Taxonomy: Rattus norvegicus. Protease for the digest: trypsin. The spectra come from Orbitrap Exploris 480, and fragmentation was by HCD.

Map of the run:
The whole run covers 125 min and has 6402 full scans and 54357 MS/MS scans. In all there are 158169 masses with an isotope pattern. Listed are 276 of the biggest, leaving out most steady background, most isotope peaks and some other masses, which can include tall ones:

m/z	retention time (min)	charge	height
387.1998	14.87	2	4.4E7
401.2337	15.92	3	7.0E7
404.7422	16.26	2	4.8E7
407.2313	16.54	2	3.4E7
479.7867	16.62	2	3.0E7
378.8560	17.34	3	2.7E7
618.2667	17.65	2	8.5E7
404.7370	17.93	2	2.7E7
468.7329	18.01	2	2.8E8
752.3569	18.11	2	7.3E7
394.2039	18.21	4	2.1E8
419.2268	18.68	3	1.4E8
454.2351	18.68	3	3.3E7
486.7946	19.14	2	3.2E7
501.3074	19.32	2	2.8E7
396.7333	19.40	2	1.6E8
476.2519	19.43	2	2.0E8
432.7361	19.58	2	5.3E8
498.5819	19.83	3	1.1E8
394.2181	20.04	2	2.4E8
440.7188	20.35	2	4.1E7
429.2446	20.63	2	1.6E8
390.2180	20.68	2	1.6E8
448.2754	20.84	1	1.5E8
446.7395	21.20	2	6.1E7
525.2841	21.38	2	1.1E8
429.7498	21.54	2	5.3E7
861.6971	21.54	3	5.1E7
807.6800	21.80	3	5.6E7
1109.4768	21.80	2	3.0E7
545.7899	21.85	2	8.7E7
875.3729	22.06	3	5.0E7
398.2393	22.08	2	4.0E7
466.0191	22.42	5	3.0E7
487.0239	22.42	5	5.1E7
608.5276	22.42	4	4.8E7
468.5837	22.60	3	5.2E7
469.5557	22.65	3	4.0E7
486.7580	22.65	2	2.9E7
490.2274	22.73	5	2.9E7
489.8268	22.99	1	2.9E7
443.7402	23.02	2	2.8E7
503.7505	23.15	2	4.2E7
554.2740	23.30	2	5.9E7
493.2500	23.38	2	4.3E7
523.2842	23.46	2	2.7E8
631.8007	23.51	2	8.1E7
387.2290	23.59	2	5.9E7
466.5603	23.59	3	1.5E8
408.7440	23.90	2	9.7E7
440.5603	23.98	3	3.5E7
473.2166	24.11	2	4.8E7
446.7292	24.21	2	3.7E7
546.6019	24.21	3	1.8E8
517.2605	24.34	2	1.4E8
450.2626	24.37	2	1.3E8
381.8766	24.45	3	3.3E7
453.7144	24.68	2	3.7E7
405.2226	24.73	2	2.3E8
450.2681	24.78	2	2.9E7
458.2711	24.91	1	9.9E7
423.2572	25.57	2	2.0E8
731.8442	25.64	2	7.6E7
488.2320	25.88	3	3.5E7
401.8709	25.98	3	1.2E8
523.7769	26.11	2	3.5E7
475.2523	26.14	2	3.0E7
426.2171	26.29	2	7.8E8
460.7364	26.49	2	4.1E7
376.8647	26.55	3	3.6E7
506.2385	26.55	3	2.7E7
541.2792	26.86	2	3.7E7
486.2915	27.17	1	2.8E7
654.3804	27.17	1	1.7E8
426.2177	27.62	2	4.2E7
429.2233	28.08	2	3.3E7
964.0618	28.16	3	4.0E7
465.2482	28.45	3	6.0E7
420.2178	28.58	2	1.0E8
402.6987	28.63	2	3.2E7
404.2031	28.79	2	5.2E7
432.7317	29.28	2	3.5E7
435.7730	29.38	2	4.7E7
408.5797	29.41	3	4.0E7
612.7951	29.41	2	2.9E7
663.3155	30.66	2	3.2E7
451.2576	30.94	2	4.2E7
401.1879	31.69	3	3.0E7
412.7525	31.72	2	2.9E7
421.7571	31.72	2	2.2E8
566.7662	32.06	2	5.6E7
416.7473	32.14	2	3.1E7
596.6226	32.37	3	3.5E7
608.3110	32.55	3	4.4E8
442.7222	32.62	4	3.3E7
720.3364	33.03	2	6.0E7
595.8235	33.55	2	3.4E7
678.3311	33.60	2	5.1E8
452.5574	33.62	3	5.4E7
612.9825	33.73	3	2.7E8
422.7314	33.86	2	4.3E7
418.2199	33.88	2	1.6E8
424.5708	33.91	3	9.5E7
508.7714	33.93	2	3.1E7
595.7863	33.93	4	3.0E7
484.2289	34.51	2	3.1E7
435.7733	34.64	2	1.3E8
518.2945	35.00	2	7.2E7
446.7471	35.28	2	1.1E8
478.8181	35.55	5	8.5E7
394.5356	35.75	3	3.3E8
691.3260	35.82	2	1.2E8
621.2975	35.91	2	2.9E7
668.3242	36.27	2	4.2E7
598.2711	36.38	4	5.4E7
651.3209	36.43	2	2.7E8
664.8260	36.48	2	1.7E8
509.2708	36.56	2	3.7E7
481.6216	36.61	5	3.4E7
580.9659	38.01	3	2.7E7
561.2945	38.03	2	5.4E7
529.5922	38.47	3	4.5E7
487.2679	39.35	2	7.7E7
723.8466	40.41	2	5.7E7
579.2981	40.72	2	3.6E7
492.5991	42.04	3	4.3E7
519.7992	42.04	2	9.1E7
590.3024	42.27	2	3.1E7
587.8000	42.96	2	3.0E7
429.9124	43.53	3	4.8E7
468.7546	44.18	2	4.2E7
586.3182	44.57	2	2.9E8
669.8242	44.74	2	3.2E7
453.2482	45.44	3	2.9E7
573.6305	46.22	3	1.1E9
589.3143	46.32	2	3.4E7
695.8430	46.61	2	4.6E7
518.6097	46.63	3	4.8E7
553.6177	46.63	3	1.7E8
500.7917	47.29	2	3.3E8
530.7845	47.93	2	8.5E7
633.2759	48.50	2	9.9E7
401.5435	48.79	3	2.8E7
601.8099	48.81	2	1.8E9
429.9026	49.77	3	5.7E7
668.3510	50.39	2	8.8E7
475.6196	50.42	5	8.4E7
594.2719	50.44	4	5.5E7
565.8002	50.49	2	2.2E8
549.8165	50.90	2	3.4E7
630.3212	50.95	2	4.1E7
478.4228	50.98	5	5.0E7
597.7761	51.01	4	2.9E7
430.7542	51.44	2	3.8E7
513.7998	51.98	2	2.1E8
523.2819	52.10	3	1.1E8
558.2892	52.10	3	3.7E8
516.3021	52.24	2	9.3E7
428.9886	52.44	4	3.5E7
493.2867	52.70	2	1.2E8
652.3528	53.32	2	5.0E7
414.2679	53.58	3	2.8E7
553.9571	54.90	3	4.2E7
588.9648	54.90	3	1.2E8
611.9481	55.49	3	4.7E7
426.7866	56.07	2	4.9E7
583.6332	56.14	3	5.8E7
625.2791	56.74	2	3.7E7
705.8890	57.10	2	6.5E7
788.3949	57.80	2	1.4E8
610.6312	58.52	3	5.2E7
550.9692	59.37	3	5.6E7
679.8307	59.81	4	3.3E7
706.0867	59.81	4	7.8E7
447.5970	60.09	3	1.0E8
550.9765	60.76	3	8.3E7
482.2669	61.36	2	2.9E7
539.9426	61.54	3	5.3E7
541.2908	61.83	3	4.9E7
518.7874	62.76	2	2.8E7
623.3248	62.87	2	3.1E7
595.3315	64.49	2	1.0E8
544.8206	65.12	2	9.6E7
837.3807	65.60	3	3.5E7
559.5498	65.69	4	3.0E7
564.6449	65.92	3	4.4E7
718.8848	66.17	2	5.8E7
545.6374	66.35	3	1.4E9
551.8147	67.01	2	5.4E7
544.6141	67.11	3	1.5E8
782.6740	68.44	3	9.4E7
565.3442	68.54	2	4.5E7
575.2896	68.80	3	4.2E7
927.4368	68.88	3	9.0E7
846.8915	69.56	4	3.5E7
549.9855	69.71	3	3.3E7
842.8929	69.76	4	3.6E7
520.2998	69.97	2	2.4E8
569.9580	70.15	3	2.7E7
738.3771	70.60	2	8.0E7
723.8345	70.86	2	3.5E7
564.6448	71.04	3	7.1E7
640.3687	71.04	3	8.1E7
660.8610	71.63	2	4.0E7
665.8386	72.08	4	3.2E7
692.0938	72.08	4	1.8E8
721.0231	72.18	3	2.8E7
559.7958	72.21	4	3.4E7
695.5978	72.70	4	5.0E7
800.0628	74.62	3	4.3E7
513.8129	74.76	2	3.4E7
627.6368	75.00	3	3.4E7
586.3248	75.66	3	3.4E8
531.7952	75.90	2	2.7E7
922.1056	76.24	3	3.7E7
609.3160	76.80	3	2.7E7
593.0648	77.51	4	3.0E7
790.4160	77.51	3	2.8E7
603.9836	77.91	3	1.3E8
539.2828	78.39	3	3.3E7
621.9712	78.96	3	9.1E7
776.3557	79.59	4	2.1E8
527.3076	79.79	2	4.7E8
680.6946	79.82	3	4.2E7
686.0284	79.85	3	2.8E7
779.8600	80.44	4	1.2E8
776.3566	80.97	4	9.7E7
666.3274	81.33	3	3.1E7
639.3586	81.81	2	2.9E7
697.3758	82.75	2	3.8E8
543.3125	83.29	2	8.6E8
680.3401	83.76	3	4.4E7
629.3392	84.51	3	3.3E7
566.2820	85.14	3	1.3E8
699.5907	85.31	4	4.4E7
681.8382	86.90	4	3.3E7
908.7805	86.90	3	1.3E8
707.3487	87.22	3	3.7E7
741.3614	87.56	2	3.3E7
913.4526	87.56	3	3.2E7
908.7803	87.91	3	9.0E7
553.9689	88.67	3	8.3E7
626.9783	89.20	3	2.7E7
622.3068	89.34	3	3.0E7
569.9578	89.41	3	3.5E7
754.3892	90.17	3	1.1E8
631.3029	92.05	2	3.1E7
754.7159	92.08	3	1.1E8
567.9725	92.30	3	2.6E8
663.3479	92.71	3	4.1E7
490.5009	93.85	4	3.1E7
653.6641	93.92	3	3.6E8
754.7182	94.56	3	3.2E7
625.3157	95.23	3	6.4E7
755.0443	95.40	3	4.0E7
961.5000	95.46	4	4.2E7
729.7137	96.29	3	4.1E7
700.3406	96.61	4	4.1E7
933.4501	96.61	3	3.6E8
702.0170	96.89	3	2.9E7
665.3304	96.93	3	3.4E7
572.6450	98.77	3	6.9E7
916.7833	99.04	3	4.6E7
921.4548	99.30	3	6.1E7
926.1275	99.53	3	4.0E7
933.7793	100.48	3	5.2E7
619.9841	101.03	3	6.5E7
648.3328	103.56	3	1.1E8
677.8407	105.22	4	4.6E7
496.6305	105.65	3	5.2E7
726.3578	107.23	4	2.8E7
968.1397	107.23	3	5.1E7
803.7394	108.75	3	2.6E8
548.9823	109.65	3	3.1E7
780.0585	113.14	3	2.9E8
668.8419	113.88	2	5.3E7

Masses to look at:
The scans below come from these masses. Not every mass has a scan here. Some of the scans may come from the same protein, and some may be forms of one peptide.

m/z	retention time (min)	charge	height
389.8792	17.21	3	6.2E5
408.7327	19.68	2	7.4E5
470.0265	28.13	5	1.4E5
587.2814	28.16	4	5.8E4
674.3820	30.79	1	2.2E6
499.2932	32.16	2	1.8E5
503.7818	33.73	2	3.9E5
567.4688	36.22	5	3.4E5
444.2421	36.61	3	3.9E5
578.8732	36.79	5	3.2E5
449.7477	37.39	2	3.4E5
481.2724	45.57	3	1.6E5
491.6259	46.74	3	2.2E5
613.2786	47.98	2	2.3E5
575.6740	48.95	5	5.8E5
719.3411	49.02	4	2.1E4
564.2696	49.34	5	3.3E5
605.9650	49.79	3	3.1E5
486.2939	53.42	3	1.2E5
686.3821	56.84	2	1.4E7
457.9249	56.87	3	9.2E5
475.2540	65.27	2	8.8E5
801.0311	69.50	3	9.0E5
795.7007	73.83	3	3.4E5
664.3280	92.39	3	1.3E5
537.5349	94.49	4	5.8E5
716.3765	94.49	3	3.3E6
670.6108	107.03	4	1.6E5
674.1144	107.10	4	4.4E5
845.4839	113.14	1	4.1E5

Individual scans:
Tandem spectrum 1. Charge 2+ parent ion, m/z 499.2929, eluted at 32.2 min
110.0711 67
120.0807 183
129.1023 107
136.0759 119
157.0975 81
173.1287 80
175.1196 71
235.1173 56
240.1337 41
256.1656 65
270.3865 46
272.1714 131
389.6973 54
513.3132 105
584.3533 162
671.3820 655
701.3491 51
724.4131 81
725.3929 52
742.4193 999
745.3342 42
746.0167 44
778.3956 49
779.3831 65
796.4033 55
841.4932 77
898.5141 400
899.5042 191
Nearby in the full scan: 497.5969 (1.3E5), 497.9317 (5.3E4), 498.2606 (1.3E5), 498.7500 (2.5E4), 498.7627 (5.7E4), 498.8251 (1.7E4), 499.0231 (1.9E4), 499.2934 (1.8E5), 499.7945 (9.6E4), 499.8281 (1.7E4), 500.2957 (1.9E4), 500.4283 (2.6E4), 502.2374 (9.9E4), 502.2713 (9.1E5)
Best match: VGVASAQLPR (99%)
Matched peaks: 175.1196 (y1), 272.1714 (y2), 513.3132 (y4), 584.3533 (y5), 671.3820 (y6), 742.4193 (y7), 841.4932 (y8), 898.5141 (y9), 157.0975 (b2), 256.1656 (b3), 724.4131 (y7-18), 725.3929 (y7-17), 129.1023 (a2)

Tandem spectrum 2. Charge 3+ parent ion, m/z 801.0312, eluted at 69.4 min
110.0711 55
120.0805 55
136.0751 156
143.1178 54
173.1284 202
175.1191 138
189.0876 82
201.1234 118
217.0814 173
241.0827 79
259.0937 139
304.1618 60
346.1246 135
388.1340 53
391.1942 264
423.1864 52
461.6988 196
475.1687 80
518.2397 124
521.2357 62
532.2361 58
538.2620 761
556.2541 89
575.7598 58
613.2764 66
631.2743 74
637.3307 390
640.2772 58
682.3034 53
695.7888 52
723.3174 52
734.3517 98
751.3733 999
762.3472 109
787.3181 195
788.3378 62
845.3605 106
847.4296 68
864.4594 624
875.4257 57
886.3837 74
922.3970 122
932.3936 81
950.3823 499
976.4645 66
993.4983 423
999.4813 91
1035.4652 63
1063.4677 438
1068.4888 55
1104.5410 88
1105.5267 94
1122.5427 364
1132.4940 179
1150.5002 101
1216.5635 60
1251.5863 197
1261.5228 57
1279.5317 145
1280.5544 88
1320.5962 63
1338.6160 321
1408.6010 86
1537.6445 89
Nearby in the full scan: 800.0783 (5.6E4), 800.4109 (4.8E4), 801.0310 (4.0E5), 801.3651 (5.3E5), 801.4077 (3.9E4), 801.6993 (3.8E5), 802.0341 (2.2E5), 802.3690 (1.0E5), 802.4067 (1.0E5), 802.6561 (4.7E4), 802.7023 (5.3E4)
Best match: TVM[Oxidation]AHGC[Propionamide]YLSEEELNVFSER (80%) / TVMAH[Oxidation]GC[Propionamide]YLSEEELNVFSER (5%)
Matched peaks, assuming the first: 175.1191 (y1), 304.1618 (y2), 391.1942 (y3), 538.2620 (y4), 637.3307 (y5), 751.3733 (y6), 864.4594 (y7), 993.4983 (y8), 1122.5427 (y9), 1251.5863 (y10), 1338.6160 (y11), 201.1234 (b2), 556.2541 (b5), 613.2764 (b6), 787.3181 (b7), 950.3823 (b8), 1063.4677 (b9), 532.2361 (b9^2), 1150.5002 (b10), 575.7598 (b10^2), 1279.5317 (b11), 640.2772 (b11^2), 1408.6010 (b12), 1537.6445 (b13), 521.2357 (y4-17), 734.3517 (y6-17), 847.4296 (y7-17), 976.4645 (y8-17), 1104.5410 (y9-18), 1105.5267 (y9-17), 1320.5962 (y11-18), 886.3837 (b8-64), 1132.4940 (b10-18), 1261.5228 (b11-18), 631.2743 (b11-18^2), 695.7888 (b12-18^2), 173.1284 (a2), 922.3970 (a8), 189.0876 (int(SE-28)), 217.0814 (int(SE)), 241.0827 (int(EE-18)), 259.0937 (int(EE)), 346.1246 (int(SEE)), 388.1340 (int(EEE)), 475.1687 (int(SEEE)), 110.0711 (immonium H), 120.0805 (immonium F), 136.0751 (immonium Y)

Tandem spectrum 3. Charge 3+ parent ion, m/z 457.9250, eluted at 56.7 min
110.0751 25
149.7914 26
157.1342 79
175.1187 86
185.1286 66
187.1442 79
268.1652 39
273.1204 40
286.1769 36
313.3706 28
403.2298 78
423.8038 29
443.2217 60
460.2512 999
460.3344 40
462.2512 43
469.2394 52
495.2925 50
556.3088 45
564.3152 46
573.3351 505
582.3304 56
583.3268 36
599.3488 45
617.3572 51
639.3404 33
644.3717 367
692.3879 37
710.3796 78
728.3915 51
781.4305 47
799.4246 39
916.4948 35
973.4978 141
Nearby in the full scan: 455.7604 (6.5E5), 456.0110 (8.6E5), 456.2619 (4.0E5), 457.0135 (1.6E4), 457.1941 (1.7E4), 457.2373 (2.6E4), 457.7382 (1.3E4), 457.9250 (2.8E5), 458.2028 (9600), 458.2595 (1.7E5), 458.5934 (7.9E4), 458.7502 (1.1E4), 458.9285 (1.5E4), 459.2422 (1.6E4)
Best match: LATLGGSQALGLDR (99%)
Matched peaks: 175.1187 (y1), 403.2298 (y3), 460.2512 (y4), 573.3351 (y5), 644.3717 (y6), 973.4978 (y10), 185.1286 (b2), 286.1769 (b3), 728.3915 (b8), 799.4246 (b9), 273.1204 (y2-17), 443.2217 (y4-17), 556.3088 (y5-17), 268.1652 (b3-18), 495.2925 (b6-18), 710.3796 (b8-18), 157.1342 (a2)

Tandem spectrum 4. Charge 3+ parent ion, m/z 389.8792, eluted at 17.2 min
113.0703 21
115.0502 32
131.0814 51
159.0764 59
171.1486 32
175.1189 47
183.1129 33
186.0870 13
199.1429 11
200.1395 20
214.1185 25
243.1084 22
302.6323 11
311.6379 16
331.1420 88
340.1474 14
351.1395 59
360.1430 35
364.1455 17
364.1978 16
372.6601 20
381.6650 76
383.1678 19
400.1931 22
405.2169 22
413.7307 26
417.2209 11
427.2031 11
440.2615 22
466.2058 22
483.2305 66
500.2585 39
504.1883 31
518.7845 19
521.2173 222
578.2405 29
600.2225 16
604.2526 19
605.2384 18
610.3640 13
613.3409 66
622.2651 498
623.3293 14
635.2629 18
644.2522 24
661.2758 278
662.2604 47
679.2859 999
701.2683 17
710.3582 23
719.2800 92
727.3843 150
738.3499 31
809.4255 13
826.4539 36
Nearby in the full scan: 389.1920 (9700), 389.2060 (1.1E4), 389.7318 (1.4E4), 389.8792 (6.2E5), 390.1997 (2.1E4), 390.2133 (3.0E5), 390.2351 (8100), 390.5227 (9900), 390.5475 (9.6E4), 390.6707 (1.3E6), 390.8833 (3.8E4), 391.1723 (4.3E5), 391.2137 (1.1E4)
Best match: unassigned

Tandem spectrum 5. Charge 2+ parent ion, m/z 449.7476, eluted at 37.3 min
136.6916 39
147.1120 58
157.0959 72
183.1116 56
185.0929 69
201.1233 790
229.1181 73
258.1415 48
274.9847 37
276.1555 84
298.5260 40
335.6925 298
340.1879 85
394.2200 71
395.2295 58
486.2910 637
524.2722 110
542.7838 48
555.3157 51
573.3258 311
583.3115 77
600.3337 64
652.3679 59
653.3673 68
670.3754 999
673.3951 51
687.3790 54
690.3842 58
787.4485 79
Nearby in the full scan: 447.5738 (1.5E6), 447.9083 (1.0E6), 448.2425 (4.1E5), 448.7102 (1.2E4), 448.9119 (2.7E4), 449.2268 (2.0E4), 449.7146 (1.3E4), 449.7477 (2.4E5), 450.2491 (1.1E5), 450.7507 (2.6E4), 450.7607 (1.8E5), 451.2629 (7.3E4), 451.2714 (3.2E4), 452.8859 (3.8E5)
Best match: DLPSPIEK (99%)
Matched peaks: 147.1120 (y1), 276.1555 (y2), 486.2910 (y4), 573.3258 (y5), 670.3754 (y6), 335.6925 (y6^2), 229.1181 (b2), 258.1415 (y2-18), 555.3157 (y5-18), 652.3679 (y6-18), 201.1233 (a2), 157.0959 (int(PS-28)), 185.0929 (int(PS)), 340.1879 (int(PIE)), 395.2295 (int(LPSP)), 524.2722 (int(PSPIE))

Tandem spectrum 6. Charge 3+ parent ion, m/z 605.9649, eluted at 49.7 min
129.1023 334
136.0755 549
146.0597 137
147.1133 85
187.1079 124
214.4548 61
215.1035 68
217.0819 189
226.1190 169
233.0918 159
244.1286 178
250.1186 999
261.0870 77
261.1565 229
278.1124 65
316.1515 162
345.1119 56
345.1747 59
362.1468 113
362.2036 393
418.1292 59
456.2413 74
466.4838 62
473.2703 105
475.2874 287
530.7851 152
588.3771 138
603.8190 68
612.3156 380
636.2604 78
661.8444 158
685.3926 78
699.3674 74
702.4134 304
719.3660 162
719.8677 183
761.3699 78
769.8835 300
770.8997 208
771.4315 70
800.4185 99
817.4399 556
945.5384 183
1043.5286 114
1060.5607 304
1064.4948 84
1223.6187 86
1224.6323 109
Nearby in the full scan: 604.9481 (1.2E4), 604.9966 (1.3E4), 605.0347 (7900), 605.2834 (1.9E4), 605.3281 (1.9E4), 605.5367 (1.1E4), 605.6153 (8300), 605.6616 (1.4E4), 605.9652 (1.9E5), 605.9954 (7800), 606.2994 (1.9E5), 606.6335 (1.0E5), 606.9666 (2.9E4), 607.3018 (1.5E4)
Best match: NYTDVYDKN[Deamidated]NLLTNK (95%)
Matched peaks: 147.1133 (y1), 261.1565 (y2), 362.2036 (y3), 475.2874 (y4), 588.3771 (y5), 702.4134 (y6), 817.4399 (y7), 945.5384 (y8), 473.2703 (y8^2), 1060.5607 (y9), 530.7851 (y9^2), 1223.6187 (y10), 612.3156 (y10^2), 661.8444 (y11^2), 719.3660 (y12^2), 769.8835 (y13^2), 278.1124 (b2), 129.1023 (y1-18), 244.1286 (y2-17), 345.1747 (y3-17), 685.3926 (y6-17), 800.4185 (y7-17), 1043.5286 (y9-17), 761.3699 (y13-17^2), 261.0870 (b2-17), 250.1186 (a2), 187.1079 (int(DV-28)), 215.1035 (int(DV)), 217.0819 (int(TD)), 316.1515 (int(TDV)), 456.2413 (int(N[Deamidated]NLL)), 136.0755 (immonium Y), 719.8677 (y12^2 13C), 1224.6323 (y10 13C)

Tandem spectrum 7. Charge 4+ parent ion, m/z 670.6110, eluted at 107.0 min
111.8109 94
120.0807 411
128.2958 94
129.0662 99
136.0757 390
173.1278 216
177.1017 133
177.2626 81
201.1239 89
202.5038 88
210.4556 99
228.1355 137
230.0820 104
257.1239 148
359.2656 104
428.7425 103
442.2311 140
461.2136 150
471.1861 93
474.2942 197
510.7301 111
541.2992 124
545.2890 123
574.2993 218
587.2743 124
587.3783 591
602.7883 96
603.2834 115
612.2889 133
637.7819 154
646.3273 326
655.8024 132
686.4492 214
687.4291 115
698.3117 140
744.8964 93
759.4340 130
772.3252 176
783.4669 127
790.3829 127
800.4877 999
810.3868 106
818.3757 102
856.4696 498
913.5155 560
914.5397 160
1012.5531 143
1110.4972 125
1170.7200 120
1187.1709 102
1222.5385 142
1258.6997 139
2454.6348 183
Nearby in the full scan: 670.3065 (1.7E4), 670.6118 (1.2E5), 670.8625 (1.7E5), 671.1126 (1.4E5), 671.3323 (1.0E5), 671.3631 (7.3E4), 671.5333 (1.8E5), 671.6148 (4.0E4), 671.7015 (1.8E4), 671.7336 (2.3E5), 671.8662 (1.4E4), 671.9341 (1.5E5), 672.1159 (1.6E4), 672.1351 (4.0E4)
Best match: GASIAHC[Carbamidomethyl]PNSNLSLSSGLLNVLDVLK (90%)
Matched peaks: 359.2656 (y3), 474.2942 (y4), 587.3783 (y5), 686.4492 (y6), 800.4877 (y7), 1170.7200 (y11), 129.0662 (b2), 783.4669 (y7-17), 602.7883 (b12-18^2), 603.2834 (b12-17^2), 818.3757 (b17-18^2), 442.2311 (int(NVLD))

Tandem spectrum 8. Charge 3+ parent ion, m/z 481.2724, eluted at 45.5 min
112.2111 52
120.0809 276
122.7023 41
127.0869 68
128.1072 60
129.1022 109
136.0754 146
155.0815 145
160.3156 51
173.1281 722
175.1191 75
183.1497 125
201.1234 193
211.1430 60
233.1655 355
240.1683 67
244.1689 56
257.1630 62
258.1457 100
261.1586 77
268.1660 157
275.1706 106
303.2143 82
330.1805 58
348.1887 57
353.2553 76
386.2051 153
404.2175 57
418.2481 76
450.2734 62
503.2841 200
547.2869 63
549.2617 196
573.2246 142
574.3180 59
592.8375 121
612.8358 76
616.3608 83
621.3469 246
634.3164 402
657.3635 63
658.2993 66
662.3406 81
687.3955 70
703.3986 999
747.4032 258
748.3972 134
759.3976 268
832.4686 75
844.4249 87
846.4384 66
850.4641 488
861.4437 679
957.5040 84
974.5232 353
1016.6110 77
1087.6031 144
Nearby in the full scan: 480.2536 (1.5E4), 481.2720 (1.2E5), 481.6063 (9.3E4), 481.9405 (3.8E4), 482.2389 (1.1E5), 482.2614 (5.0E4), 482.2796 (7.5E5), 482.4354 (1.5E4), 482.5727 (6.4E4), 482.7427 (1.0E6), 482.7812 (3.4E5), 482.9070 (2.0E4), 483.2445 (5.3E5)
Best match: TVGPLLNLSEDRK (99%)
Matched peaks: 303.2143 (y2), 547.2869 (y4), 634.3164 (y5), 747.4032 (y6), 861.4437 (y7), 974.5232 (y8), 1087.6031 (y9), 592.8375 (y10^2), 621.3469 (y11^2), 201.1234 (b2), 258.1457 (b3), 129.1022 (y1-18), 844.4249 (y7-17), 957.5040 (y8-17), 612.8358 (y11-17^2), 450.2734 (b5-18), 173.1281 (a2), 127.0869 (int(GP-28)), 155.0815 (int(GP)), 183.1497 (int(PL-28)), 211.1430 (int(PL)), 268.1660 (int(GPL))

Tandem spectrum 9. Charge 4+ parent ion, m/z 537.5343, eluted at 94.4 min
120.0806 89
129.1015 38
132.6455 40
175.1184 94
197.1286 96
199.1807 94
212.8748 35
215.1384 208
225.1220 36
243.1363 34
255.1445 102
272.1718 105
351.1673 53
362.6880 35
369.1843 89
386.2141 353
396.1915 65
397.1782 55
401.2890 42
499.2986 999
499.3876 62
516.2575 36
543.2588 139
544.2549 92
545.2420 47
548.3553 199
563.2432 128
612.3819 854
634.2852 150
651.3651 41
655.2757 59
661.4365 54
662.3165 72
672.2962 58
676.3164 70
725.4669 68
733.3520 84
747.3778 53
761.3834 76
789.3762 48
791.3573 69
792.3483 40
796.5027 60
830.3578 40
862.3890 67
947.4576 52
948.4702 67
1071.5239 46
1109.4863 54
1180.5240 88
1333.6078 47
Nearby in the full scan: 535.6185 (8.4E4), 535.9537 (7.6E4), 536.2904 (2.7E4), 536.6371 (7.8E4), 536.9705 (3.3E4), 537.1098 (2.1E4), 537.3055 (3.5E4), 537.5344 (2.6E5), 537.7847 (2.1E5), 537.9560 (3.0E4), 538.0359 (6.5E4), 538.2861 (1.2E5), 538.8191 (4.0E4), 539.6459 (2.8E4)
Best match: EIGNFEVGKDFDALLINPR (99%)
Matched peaks: 175.1184 (y1), 272.1718 (y2), 386.2141 (y3), 499.2986 (y4), 612.3819 (y5), 725.4669 (y6), 796.5027 (y7), 651.3651 (y11^2), 243.1363 (b2), 789.3762 (b7), 676.3164 (b12^2), 255.1445 (y2-17), 369.1843 (y3-17), 225.1220 (b2-18), 396.1915 (b4-18), 543.2588 (b5-18), 672.2962 (b6-18), 1333.6078 (b12-18), 215.1384 (a2), 120.0806 (immonium F)
Probably co-isolated: KVGYTPDWIFLLR, charge 3, m/z 536.64; its peaks: 401.2890 (y3), 548.3553 (y4), 661.4365 (y5), 761.3834 (b7), 947.4576 (b8)

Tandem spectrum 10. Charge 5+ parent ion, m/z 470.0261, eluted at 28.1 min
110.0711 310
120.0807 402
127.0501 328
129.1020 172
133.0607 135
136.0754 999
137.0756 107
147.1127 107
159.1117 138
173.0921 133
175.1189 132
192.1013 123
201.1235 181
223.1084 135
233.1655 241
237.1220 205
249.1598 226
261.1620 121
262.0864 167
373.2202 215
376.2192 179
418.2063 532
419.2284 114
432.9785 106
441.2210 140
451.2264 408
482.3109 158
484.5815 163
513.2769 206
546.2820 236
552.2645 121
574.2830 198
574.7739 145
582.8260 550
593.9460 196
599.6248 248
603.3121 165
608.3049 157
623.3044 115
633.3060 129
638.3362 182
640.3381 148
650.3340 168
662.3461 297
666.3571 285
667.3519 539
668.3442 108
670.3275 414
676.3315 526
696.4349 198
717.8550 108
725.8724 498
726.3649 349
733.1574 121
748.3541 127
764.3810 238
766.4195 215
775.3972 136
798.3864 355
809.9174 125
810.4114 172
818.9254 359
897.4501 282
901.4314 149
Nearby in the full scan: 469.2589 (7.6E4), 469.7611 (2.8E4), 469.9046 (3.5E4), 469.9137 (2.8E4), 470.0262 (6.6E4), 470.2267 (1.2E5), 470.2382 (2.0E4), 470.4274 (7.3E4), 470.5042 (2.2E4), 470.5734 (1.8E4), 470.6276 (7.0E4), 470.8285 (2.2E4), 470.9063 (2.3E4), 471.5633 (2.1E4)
Best match: GDIYTC[Carbamidomethyl]SVVHEALHNHHTQK (99%)
Matched peaks: 147.1127 (y1), 376.2192 (y3), 513.2769 (y4), 650.3340 (y5), 764.3810 (y6), 901.4314 (y7), 451.2264 (y7^2), 676.3315 (y11^2), 725.8724 (y12^2), 775.3972 (y13^2), 818.9254 (y14^2), 546.2820 (y14^3), 599.6248 (y15^3), 633.3060 (y16^3), 129.1020 (y1-18), 809.9174 (y14-18^2), 810.4114 (y14-17^2), 110.0711 (immonium H), 136.0754 (immonium Y)

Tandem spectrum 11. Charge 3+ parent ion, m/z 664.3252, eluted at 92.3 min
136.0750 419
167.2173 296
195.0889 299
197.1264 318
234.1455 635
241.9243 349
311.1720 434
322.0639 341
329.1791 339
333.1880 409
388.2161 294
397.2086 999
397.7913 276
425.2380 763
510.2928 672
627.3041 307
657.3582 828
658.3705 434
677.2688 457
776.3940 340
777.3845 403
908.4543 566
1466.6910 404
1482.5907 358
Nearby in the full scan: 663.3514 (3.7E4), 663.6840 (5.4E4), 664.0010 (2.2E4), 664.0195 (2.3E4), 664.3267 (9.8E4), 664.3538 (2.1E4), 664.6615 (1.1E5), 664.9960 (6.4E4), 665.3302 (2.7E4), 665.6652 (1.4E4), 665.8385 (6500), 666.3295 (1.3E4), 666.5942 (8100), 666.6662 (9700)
Best match: NTLPVLDSDESYFLYSK (90%)
Matched peaks: 234.1455 (y2), 397.2086 (y3), 510.2928 (y4), 657.3582 (y5), 1466.6910 (y12), 329.1791 (b3), 311.1720 (b3-18), 425.2380 (int(PVLD)), 136.0750 (immonium Y)

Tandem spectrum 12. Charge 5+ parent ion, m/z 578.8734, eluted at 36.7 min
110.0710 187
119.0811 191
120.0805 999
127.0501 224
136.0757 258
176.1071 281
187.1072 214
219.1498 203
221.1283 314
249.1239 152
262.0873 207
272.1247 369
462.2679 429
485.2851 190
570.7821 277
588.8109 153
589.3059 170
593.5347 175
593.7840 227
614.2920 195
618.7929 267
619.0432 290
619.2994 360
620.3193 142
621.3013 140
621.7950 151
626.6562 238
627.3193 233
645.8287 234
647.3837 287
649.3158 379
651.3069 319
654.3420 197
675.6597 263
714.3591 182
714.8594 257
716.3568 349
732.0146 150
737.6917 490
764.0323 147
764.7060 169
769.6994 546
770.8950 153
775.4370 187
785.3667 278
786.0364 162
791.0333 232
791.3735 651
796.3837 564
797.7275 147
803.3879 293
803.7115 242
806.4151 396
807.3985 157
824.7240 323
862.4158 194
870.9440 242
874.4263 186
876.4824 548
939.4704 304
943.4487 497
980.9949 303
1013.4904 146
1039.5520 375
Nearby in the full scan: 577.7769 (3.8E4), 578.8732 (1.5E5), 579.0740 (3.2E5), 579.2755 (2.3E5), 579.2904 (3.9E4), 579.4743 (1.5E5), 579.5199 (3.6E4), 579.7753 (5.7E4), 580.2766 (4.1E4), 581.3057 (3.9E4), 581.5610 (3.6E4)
Best match: GDVFTC[Carbamidomethyl]SVM[Oxidation]HEALHNHYTQK[Carbamidomethyl]SISR (90%)
Matched peaks: 462.2679 (y4), 647.3837 (y5), 775.4370 (y6), 876.4824 (y7), 1039.5520 (y8), 588.8109 (y9^2), 645.8287 (y10^2), 714.3591 (y11^2), 770.8950 (y12^2), 806.4151 (y13^2), 870.9440 (y14^2), 939.4704 (y15^2), 626.6562 (y15^3), 675.6597 (y16^3), 737.6917 (y18^3), 791.0333 (y19^3), 824.7240 (y20^3), 272.1247 (b3), 862.4158 (y14-17^2), 110.0710 (immonium H), 120.0805 (immonium F), 136.0757 (immonium Y), 714.8594 (y11^2 13C)

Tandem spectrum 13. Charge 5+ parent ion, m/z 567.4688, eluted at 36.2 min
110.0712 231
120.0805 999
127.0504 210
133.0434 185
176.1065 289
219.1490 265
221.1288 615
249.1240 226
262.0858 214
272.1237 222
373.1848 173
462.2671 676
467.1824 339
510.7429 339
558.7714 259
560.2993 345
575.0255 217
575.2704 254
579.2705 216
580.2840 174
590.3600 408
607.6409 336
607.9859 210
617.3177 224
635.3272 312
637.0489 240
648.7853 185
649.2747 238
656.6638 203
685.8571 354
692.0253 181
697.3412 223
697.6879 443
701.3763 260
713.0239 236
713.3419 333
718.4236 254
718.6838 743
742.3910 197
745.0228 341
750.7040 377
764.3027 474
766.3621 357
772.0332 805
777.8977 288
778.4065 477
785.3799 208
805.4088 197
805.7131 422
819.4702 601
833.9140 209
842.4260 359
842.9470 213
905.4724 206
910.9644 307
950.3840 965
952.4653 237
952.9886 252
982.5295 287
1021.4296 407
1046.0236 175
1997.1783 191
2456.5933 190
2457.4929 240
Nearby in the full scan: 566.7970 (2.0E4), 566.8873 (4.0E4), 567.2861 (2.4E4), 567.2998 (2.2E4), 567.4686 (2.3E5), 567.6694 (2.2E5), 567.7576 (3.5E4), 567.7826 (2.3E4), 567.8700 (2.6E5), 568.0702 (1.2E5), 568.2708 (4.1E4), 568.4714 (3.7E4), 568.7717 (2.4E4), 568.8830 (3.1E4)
Against scan 12, this peptide measures about 57.02 Da lighter. Recurring here: scan 12's b3 and y4. Moved by the same mass, divided by the ion's charge: that scan's y5 to 590.3600, y6 to 718.4236, y7 to 819.4702, y8 to 982.5295, y9^2 to 560.2993.
Best match: GDVFTC[Carbamidomethyl]SVM[Oxidation]HEALHNHYTQKSISR (99%)
Matched peaks: 462.2671 (y4), 590.3600 (y5), 718.4236 (y6), 819.4702 (y7), 982.5295 (y8), 560.2993 (y9^2), 617.3177 (y10^2), 685.8571 (y11^2), 742.3910 (y12^2), 777.8977 (y13^2), 842.4260 (y14^2), 910.9644 (y15^2), 607.6409 (y15^3), 656.6638 (y16^3), 718.6838 (y18^3), 772.0332 (y19^3), 805.7131 (y20^3), 272.1237 (b3), 833.9140 (y14-17^2), 221.1288 (int(FT-28)), 249.1240 (int(FT)), 262.0858 (int(TC[Carbamidomethyl])), 110.0712 (immonium H), 120.0805 (immonium F), 133.0434 (immonium C(cam)), 778.4065 (y13^2 13C)

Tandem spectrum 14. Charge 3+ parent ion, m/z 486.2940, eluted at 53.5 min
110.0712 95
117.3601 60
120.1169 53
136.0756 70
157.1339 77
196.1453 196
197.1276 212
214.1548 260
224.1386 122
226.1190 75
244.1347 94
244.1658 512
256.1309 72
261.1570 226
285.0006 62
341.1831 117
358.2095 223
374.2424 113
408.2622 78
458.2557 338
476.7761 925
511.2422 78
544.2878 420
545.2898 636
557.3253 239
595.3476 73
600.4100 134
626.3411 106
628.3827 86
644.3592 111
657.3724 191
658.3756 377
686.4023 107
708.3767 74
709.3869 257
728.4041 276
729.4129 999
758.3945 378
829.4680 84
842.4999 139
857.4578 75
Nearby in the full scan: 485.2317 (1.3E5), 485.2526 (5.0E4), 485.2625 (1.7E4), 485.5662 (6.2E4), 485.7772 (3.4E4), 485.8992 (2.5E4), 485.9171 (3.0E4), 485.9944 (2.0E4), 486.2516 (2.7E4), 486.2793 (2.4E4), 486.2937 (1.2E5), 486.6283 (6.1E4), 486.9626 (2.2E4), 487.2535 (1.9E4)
Best match: RAVMVSNVLLINK (99%)
Matched peaks: 261.1570 (y2), 374.2424 (y3), 244.1658 (y4^2), 600.4100 (y5), 458.2557 (b4), 557.3253 (b5), 644.3592 (b6), 758.3945 (b7), 857.4578 (b8), 626.3411 (b6-18), 476.7761 (b9-18^2)

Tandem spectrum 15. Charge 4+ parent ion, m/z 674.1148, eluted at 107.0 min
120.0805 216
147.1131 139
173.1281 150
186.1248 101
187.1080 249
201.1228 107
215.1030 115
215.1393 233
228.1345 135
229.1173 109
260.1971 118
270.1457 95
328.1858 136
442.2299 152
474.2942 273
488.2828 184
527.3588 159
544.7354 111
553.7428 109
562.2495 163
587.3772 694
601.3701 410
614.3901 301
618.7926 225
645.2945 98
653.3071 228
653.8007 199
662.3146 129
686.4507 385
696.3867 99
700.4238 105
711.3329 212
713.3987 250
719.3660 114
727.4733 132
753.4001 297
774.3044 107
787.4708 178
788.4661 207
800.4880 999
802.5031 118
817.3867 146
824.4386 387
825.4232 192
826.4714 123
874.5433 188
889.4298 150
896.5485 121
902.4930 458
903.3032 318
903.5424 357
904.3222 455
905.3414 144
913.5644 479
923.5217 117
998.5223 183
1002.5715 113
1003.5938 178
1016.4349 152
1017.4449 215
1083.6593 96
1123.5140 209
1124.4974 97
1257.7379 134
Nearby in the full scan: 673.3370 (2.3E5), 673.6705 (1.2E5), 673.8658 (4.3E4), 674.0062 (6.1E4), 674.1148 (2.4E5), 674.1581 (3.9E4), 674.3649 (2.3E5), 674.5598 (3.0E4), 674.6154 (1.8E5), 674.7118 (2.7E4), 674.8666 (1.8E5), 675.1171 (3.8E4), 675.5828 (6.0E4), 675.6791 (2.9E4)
Relative to scan 7, the neutral mass is about 14.02 Da heavier. Recurring here: scan 7's y4, y5, y6 and y7.
Best match: GASIAHC[Propionamide]PNSNLSLSSGLLNVLDVLK (65%) / none of these (35%)
Matched peaks: 147.1131 (y1), 260.1971 (y2), 474.2942 (y4), 587.3772 (y5), 686.4507 (y6), 800.4880 (y7), 913.5644 (y8), 1083.6593 (y10), 1257.7379 (y12), 711.3329 (b7), 1123.5140 (b11), 562.2495 (b11^2), 618.7926 (b12^2), 662.3146 (b13^2), 896.5485 (y8-17), 553.7428 (b11-17^2), 653.3071 (b13-18^2), 653.8007 (b13-17^2), 328.1858 (int(VLD)), 442.2299 (int(NVLD))

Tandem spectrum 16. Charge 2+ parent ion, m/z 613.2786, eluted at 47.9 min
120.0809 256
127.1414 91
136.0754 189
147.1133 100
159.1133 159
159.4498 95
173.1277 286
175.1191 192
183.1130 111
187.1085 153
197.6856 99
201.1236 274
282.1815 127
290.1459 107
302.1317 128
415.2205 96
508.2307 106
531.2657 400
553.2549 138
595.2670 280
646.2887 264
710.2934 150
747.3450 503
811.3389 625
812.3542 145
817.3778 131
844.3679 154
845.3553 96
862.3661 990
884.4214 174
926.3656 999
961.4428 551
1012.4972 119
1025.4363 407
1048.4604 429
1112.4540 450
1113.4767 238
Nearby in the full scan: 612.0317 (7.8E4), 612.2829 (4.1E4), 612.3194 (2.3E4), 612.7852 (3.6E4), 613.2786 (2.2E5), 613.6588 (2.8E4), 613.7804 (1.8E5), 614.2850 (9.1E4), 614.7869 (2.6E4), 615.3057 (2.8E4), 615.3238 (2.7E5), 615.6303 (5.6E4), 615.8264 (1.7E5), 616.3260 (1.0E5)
Best match: LSVDTDSWM[Oxidation]R (99%)
Matched peaks: 175.1191 (y1), 508.2307 (y3), 595.2670 (y4), 710.2934 (y5), 811.3389 (y6), 926.3656 (y7), 1025.4363 (y8), 1112.4540 (y9), 201.1236 (b2), 415.2205 (b4), 531.2657 (y4-64), 747.3450 (y6-64), 862.3661 (y7-64), 961.4428 (y8-64), 183.1130 (b2-18), 282.1815 (b3-18), 173.1277 (a2), 159.1133 (int(SV-28)), 187.1085 (int(SV))

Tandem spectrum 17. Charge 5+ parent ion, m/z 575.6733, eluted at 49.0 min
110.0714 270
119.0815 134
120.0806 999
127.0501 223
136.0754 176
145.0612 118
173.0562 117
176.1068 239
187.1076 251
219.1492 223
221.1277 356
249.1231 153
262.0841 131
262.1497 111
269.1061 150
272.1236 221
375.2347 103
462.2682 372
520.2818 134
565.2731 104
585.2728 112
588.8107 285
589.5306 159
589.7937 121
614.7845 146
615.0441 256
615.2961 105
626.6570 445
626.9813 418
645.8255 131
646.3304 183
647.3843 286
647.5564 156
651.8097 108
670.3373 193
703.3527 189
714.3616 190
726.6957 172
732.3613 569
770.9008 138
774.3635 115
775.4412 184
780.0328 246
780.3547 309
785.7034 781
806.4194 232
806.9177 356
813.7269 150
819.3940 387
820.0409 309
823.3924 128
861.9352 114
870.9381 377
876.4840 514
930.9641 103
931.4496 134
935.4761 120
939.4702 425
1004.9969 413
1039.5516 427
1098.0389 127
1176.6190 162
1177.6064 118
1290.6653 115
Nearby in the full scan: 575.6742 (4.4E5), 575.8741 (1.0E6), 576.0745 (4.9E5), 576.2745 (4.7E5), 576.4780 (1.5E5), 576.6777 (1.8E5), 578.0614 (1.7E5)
Against scan 12, this peptide measures about 16.00 Da lighter. Shared peaks include that scan's y9^2, y10^2, y11^2, y12^2, y13^2, y14^2, y15^2 and y15^3. Shifted by that mass, divided by the ion's charge: scan 12's y16^3 to 670.3373, y18^3 to 732.3613, y19^3 to 785.7034, y20^3 to 819.3940.
Best match: GDVFTC[Carbamidomethyl]SVMHEALHNHYTQK[Carbamidomethyl]SISR (90%)
Matched peaks: 262.1497 (y2), 375.2347 (y3), 462.2682 (y4), 647.3843 (y5), 775.4412 (y6), 876.4840 (y7), 1039.5516 (y8), 520.2818 (y8^2), 1176.6190 (y9), 588.8107 (y9^2), 1290.6653 (y10), 645.8255 (y10^2), 714.3616 (y11^2), 770.9008 (y12^2), 806.4194 (y13^2), 870.9381 (y14^2), 939.4702 (y15^2), 626.6570 (y15^3), 1004.9969 (y16^2), 670.3373 (y16^3), 703.3527 (y17^3), 1098.0389 (y18^2), 732.3613 (y18^3), 785.7034 (y19^3), 819.3940 (y20^3), 173.0562 (b2), 272.1236 (b3), 861.9352 (y14-18^2), 930.9641 (y15-17^2), 145.0612 (a2), 187.1076 (int(SV)), 221.1277 (int(FT-28)), 249.1231 (int(FT)), 262.0841 (int(TC[Carbamidomethyl])), 269.1061 (int(MH)), 110.0714 (immonium H), 120.0806 (immonium F), 136.0754 (immonium Y), 646.3304 (y10^2 13C), 806.9177 (y13^2 13C)

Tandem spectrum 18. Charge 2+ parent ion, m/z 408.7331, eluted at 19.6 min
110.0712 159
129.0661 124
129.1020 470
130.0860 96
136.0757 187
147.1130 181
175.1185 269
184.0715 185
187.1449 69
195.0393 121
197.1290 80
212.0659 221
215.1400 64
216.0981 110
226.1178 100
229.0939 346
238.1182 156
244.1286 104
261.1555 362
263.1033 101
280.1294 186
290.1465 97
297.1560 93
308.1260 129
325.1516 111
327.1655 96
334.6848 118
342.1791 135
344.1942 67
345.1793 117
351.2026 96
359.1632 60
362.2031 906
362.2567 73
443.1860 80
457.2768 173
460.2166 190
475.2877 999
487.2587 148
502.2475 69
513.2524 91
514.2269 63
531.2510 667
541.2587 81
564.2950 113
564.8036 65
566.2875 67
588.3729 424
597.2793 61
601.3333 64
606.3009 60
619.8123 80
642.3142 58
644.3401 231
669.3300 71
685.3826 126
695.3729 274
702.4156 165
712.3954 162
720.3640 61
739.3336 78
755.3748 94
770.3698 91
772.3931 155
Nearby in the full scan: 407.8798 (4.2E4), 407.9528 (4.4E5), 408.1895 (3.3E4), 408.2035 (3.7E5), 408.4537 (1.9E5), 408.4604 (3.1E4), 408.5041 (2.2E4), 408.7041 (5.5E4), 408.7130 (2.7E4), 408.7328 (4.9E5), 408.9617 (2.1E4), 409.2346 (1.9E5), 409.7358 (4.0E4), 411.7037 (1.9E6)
Against scan 6, this peptide measures about 999.42 Da lighter. Shared peaks include scan 6's y1, y2, y3, y4, y5 and y6.
Best match: NNLLTNK (99%)
Matched peaks: 147.1130 (y1), 261.1555 (y2), 362.2031 (y3), 475.2877 (y4), 588.3729 (y5), 702.4156 (y6), 229.0939 (b2), 342.1791 (b3), 129.1020 (y1-18), 130.0860 (y1-17), 244.1286 (y2-17), 344.1942 (y3-18), 345.1793 (y3-17), 457.2768 (y4-18), 685.3826 (y6-17), 212.0659 (b2-17), 325.1516 (b3-17), 187.1449 (int(LT-28)), 197.1290 (int(LT-18)), 215.1400 (int(LT)), 216.0981 (int(TN))

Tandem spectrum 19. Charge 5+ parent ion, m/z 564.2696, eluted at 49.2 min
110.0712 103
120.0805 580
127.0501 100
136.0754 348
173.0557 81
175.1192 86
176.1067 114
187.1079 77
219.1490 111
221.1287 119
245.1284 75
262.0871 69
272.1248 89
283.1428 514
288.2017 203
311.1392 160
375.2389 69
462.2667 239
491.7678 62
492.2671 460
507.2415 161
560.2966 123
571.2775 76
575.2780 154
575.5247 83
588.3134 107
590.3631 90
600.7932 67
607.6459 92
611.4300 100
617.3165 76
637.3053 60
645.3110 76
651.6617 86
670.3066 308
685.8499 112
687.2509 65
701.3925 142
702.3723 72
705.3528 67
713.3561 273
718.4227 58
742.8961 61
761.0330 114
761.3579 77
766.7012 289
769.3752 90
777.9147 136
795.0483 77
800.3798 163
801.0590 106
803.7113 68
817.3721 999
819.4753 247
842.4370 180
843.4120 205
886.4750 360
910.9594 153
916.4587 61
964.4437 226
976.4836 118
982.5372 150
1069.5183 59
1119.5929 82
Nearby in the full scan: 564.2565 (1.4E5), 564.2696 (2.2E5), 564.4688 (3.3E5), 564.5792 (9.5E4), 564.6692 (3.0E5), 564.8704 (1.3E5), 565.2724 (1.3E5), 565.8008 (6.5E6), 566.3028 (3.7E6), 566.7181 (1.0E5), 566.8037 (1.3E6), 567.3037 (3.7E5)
Relative to scan 17, this peptide measures about 57.02 Da lighter. Shared peaks include scan 17's b2, b3, y3 and y4. Shifted by that mass, divided by the ion's charge: scan 17's y5 to 590.3631, y6 to 718.4227, y7 to 819.4753, y8 to 982.5372, y8^2 to 491.7678.
Best match: GDVFTC[Carbamidomethyl]SVMHEALHNHYTQKSISR (99%)
Matched peaks: 175.1192 (y1), 375.2389 (y3), 462.2667 (y4), 590.3631 (y5), 718.4227 (y6), 819.4753 (y7), 982.5372 (y8), 491.7678 (y8^2), 1119.5929 (y9), 560.2966 (y9^2), 617.3165 (y10^2), 685.8499 (y11^2), 777.9147 (y13^2), 842.4370 (y14^2), 910.9594 (y15^2), 607.6459 (y15^3), 976.4836 (y16^2), 1069.5183 (y18^2), 713.3561 (y18^3), 766.7012 (y19^3), 800.3798 (y20^3), 173.0557 (b2), 272.1248 (b3), 245.1284 (y2-17), 701.3925 (y6-17), 187.1079 (int(SV)), 262.0871 (int(TC[Carbamidomethyl])), 110.0712 (immonium H), 120.0805 (immonium F), 136.0754 (immonium Y)

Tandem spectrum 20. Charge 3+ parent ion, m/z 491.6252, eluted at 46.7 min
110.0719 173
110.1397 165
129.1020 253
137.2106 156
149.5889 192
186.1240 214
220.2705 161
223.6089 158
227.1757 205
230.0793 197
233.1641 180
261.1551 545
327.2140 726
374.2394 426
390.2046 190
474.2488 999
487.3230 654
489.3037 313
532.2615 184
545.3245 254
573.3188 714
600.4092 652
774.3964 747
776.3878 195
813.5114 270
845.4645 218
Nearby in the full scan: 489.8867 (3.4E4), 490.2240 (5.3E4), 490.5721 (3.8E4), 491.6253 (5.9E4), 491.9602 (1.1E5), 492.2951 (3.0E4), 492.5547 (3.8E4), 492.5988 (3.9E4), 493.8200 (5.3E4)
Relative to scan 14, this peptide measures about 15.99 Da heavier. Recurring here: scan 14's y2, y3 and y5. Shifted by that mass: scan 14's b4 to 474.2488, b5 to 573.3188, b7 to 774.3964.
Best match: RAVM[Oxidation]VSNVLLINK (99%)
Matched peaks: 261.1551 (y2), 374.2394 (y3), 487.3230 (y4), 600.4092 (y5), 813.5114 (y7), 327.2140 (b3), 474.2488 (b4), 573.3188 (b5), 774.3964 (b7), 129.1020 (y1-18), 545.3245 (a5), 227.1757 (int(LL))

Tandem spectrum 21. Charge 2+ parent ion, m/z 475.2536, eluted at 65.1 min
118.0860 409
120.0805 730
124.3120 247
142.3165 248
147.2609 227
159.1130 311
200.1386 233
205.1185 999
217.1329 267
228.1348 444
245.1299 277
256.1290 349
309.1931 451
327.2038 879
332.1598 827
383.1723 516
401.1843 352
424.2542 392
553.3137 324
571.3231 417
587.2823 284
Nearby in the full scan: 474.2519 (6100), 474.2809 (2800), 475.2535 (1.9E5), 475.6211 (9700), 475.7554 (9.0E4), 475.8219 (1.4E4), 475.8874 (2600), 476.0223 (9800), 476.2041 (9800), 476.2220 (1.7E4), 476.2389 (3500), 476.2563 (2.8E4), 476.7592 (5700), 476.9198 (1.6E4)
Best match: QVVPFSSSV (99%)
Matched peaks: 118.0860 (y1), 205.1185 (y2), 228.1348 (b2), 327.2038 (b3), 424.2542 (b4), 571.3231 (b5), 309.1931 (b3-18), 553.3137 (b5-18), 200.1386 (a2), 217.1329 (int(PF-28)), 245.1299 (int(PF)), 332.1598 (int(PFS)), 120.0805 (immonium F)

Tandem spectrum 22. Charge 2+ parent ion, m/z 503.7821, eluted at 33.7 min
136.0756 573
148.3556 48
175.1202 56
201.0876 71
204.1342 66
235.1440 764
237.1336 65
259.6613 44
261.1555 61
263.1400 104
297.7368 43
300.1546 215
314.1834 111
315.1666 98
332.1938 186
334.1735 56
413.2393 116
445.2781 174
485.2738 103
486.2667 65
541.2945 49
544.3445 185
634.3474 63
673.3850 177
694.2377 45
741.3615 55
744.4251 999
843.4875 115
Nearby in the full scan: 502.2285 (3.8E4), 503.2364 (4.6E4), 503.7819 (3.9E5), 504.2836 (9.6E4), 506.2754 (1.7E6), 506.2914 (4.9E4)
Best match: YVAEVLQGK (99%)
Matched peaks: 204.1342 (y2), 332.1938 (y3), 445.2781 (y4), 544.3445 (y5), 673.3850 (y6), 744.4251 (y7), 843.4875 (y8), 263.1400 (b2), 334.1735 (b3), 314.1834 (y3-18), 315.1666 (y3-17), 413.2393 (y8-18^2), 235.1440 (a2), 201.0876 (int(AE)), 300.1546 (int(VAE)), 136.0756 (immonium Y)

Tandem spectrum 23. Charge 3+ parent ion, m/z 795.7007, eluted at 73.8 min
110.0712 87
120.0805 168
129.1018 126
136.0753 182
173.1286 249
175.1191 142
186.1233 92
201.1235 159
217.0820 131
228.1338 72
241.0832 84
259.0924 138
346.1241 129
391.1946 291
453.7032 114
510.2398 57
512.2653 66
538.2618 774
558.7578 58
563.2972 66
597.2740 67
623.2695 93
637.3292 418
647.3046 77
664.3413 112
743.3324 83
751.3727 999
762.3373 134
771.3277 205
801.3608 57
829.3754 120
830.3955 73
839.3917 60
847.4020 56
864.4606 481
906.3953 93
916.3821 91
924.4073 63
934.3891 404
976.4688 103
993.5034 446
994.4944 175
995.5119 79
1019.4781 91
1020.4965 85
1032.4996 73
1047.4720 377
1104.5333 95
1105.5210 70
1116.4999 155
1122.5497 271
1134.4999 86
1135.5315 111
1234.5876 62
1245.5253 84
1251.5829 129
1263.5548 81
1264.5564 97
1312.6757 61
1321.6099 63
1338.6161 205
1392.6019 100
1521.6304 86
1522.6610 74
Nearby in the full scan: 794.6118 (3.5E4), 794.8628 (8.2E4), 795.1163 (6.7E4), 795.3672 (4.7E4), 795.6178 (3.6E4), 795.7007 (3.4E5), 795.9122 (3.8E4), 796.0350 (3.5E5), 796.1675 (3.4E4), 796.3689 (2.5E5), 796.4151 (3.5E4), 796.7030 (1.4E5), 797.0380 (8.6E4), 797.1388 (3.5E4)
Best match: TVMAHGC[Propionamide]YLSEEELNVFSER (90%)
Matched peaks: 175.1191 (y1), 391.1946 (y3), 538.2618 (y4), 637.3292 (y5), 751.3727 (y6), 864.4606 (y7), 993.5034 (y8), 1122.5497 (y9), 1251.5829 (y10), 1338.6161 (y11), 201.1235 (b2), 597.2740 (b6), 771.3277 (b7), 934.3891 (b8), 1047.4720 (b9), 1134.4999 (b10), 1263.5548 (b11), 1392.6019 (b12), 1521.6304 (b13), 924.4073 (b16^2), 976.4688 (y8-17), 1104.5333 (y9-18), 1105.5210 (y9-17), 1321.6099 (y11-17), 916.3821 (b8-18), 1116.4999 (b10-18), 558.7578 (b10-18^2), 1245.5253 (b11-18), 623.2695 (b11-18^2), 173.1286 (a2), 743.3324 (a7), 906.3953 (a8), 1019.4781 (a9), 217.0820 (int(SE)), 228.1338 (int(LN)), 241.0832 (int(EE-18)), 259.0924 (int(EE)), 346.1241 (int(SEE)), 110.0712 (immonium H), 120.0805 (immonium F), 136.0753 (immonium Y), 1264.5564 (b11 13C)

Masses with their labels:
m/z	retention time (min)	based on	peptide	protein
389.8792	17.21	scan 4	not assigned	-
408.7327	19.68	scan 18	NNLLTNK	Gda
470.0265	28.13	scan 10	GDIYTC[Carbamidomethyl]SVVHEALHNHHTQK	Ig gamma-2C chain C region (P20762)
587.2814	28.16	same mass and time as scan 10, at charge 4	GDIYTC[Carbamidomethyl]SVVHEALHNHHTQK	Ig gamma-2C chain C region (P20762)
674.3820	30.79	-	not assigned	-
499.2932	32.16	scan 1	VGVASAQLPR	Bspry
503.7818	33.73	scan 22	YVAEVLQGK	Bspry
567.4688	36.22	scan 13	GDVFTC[Carbamidomethyl]SVM[Oxidation]HEALHNHYTQKSISR	-
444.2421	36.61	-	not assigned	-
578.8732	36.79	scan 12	GDVFTC[Carbamidomethyl]SVM[Oxidation]HEALHNHYTQK[Carbamidomethyl]SISR	-
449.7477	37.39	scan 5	DLPSPIEK	Ig gamma-2C chain C region (P20762)
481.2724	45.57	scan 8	TVGPLLNLSEDRK	Bspry
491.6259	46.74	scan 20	RAVM[Oxidation]VSNVLLINK	Gda
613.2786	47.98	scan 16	LSVDTDSWM[Oxidation]R	Ig gamma-2C chain C region (P20762)
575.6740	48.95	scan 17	GDVFTC[Carbamidomethyl]SVMHEALHNHYTQK[Carbamidomethyl]SISR	-
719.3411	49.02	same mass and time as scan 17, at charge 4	GDVFTC[Carbamidomethyl]SVMHEALHNHYTQK[Carbamidomethyl]SISR	-
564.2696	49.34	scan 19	GDVFTC[Carbamidomethyl]SVMHEALHNHYTQKSISR	-
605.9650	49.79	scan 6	NYTDVYDKN[Deamidated]NLLTNK	Gda
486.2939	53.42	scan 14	RAVMVSNVLLINK	Gda
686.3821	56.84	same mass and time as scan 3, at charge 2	LATLGGSQALGLDR	Gda
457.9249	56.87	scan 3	LATLGGSQALGLDR	Gda
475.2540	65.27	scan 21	QVVPFSSSV	Gda
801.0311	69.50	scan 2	TVM[Oxidation]AHGC[Propionamide]YLSEEELNVFSER (site uncertain)	Gda
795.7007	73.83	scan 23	TVMAHGC[Propionamide]YLSEEELNVFSER	Gda
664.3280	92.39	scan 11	NTLPVLDSDESYFLYSK	Ig gamma-2C chain C region (P20762)
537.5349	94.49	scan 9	EIGNFEVGKDFDALLINPR	Gda
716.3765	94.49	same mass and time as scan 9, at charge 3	EIGNFEVGKDFDALLINPR	Gda
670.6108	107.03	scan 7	GASIAHC[Carbamidomethyl]PNSNLSLSSGLLNVLDVLK	Gda
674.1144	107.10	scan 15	GASIAHC[Propionamide]PNSNLSLSSGLLNVLDVLK (uncertain)	Gda, if the peptide is right
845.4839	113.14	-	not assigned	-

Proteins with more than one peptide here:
- Scans 1, 8 and 22: 3 peptides of B box and SPRY domain-containing protein (Bspry, Q6P6S3). These scans cover residues 133-141, 284-296 and 346-355 of its 448 residues.
- Scans 2, 3, 6, 7, 9, 14, 18, 20, 21 and 23: 8 peptides of Guanine deaminase (Gda, Q9WTT6). These scans cover residues 260-320, 345-357, 371-403 and 446-454 of its 454 residues. Scan 15 may belong here too.
- Scans 5, 10, 11 and 16: 4 peptides of Ig gamma-2C chain C region (P20762). These scans cover residues 209-216 and 275-321 of its 329 residues.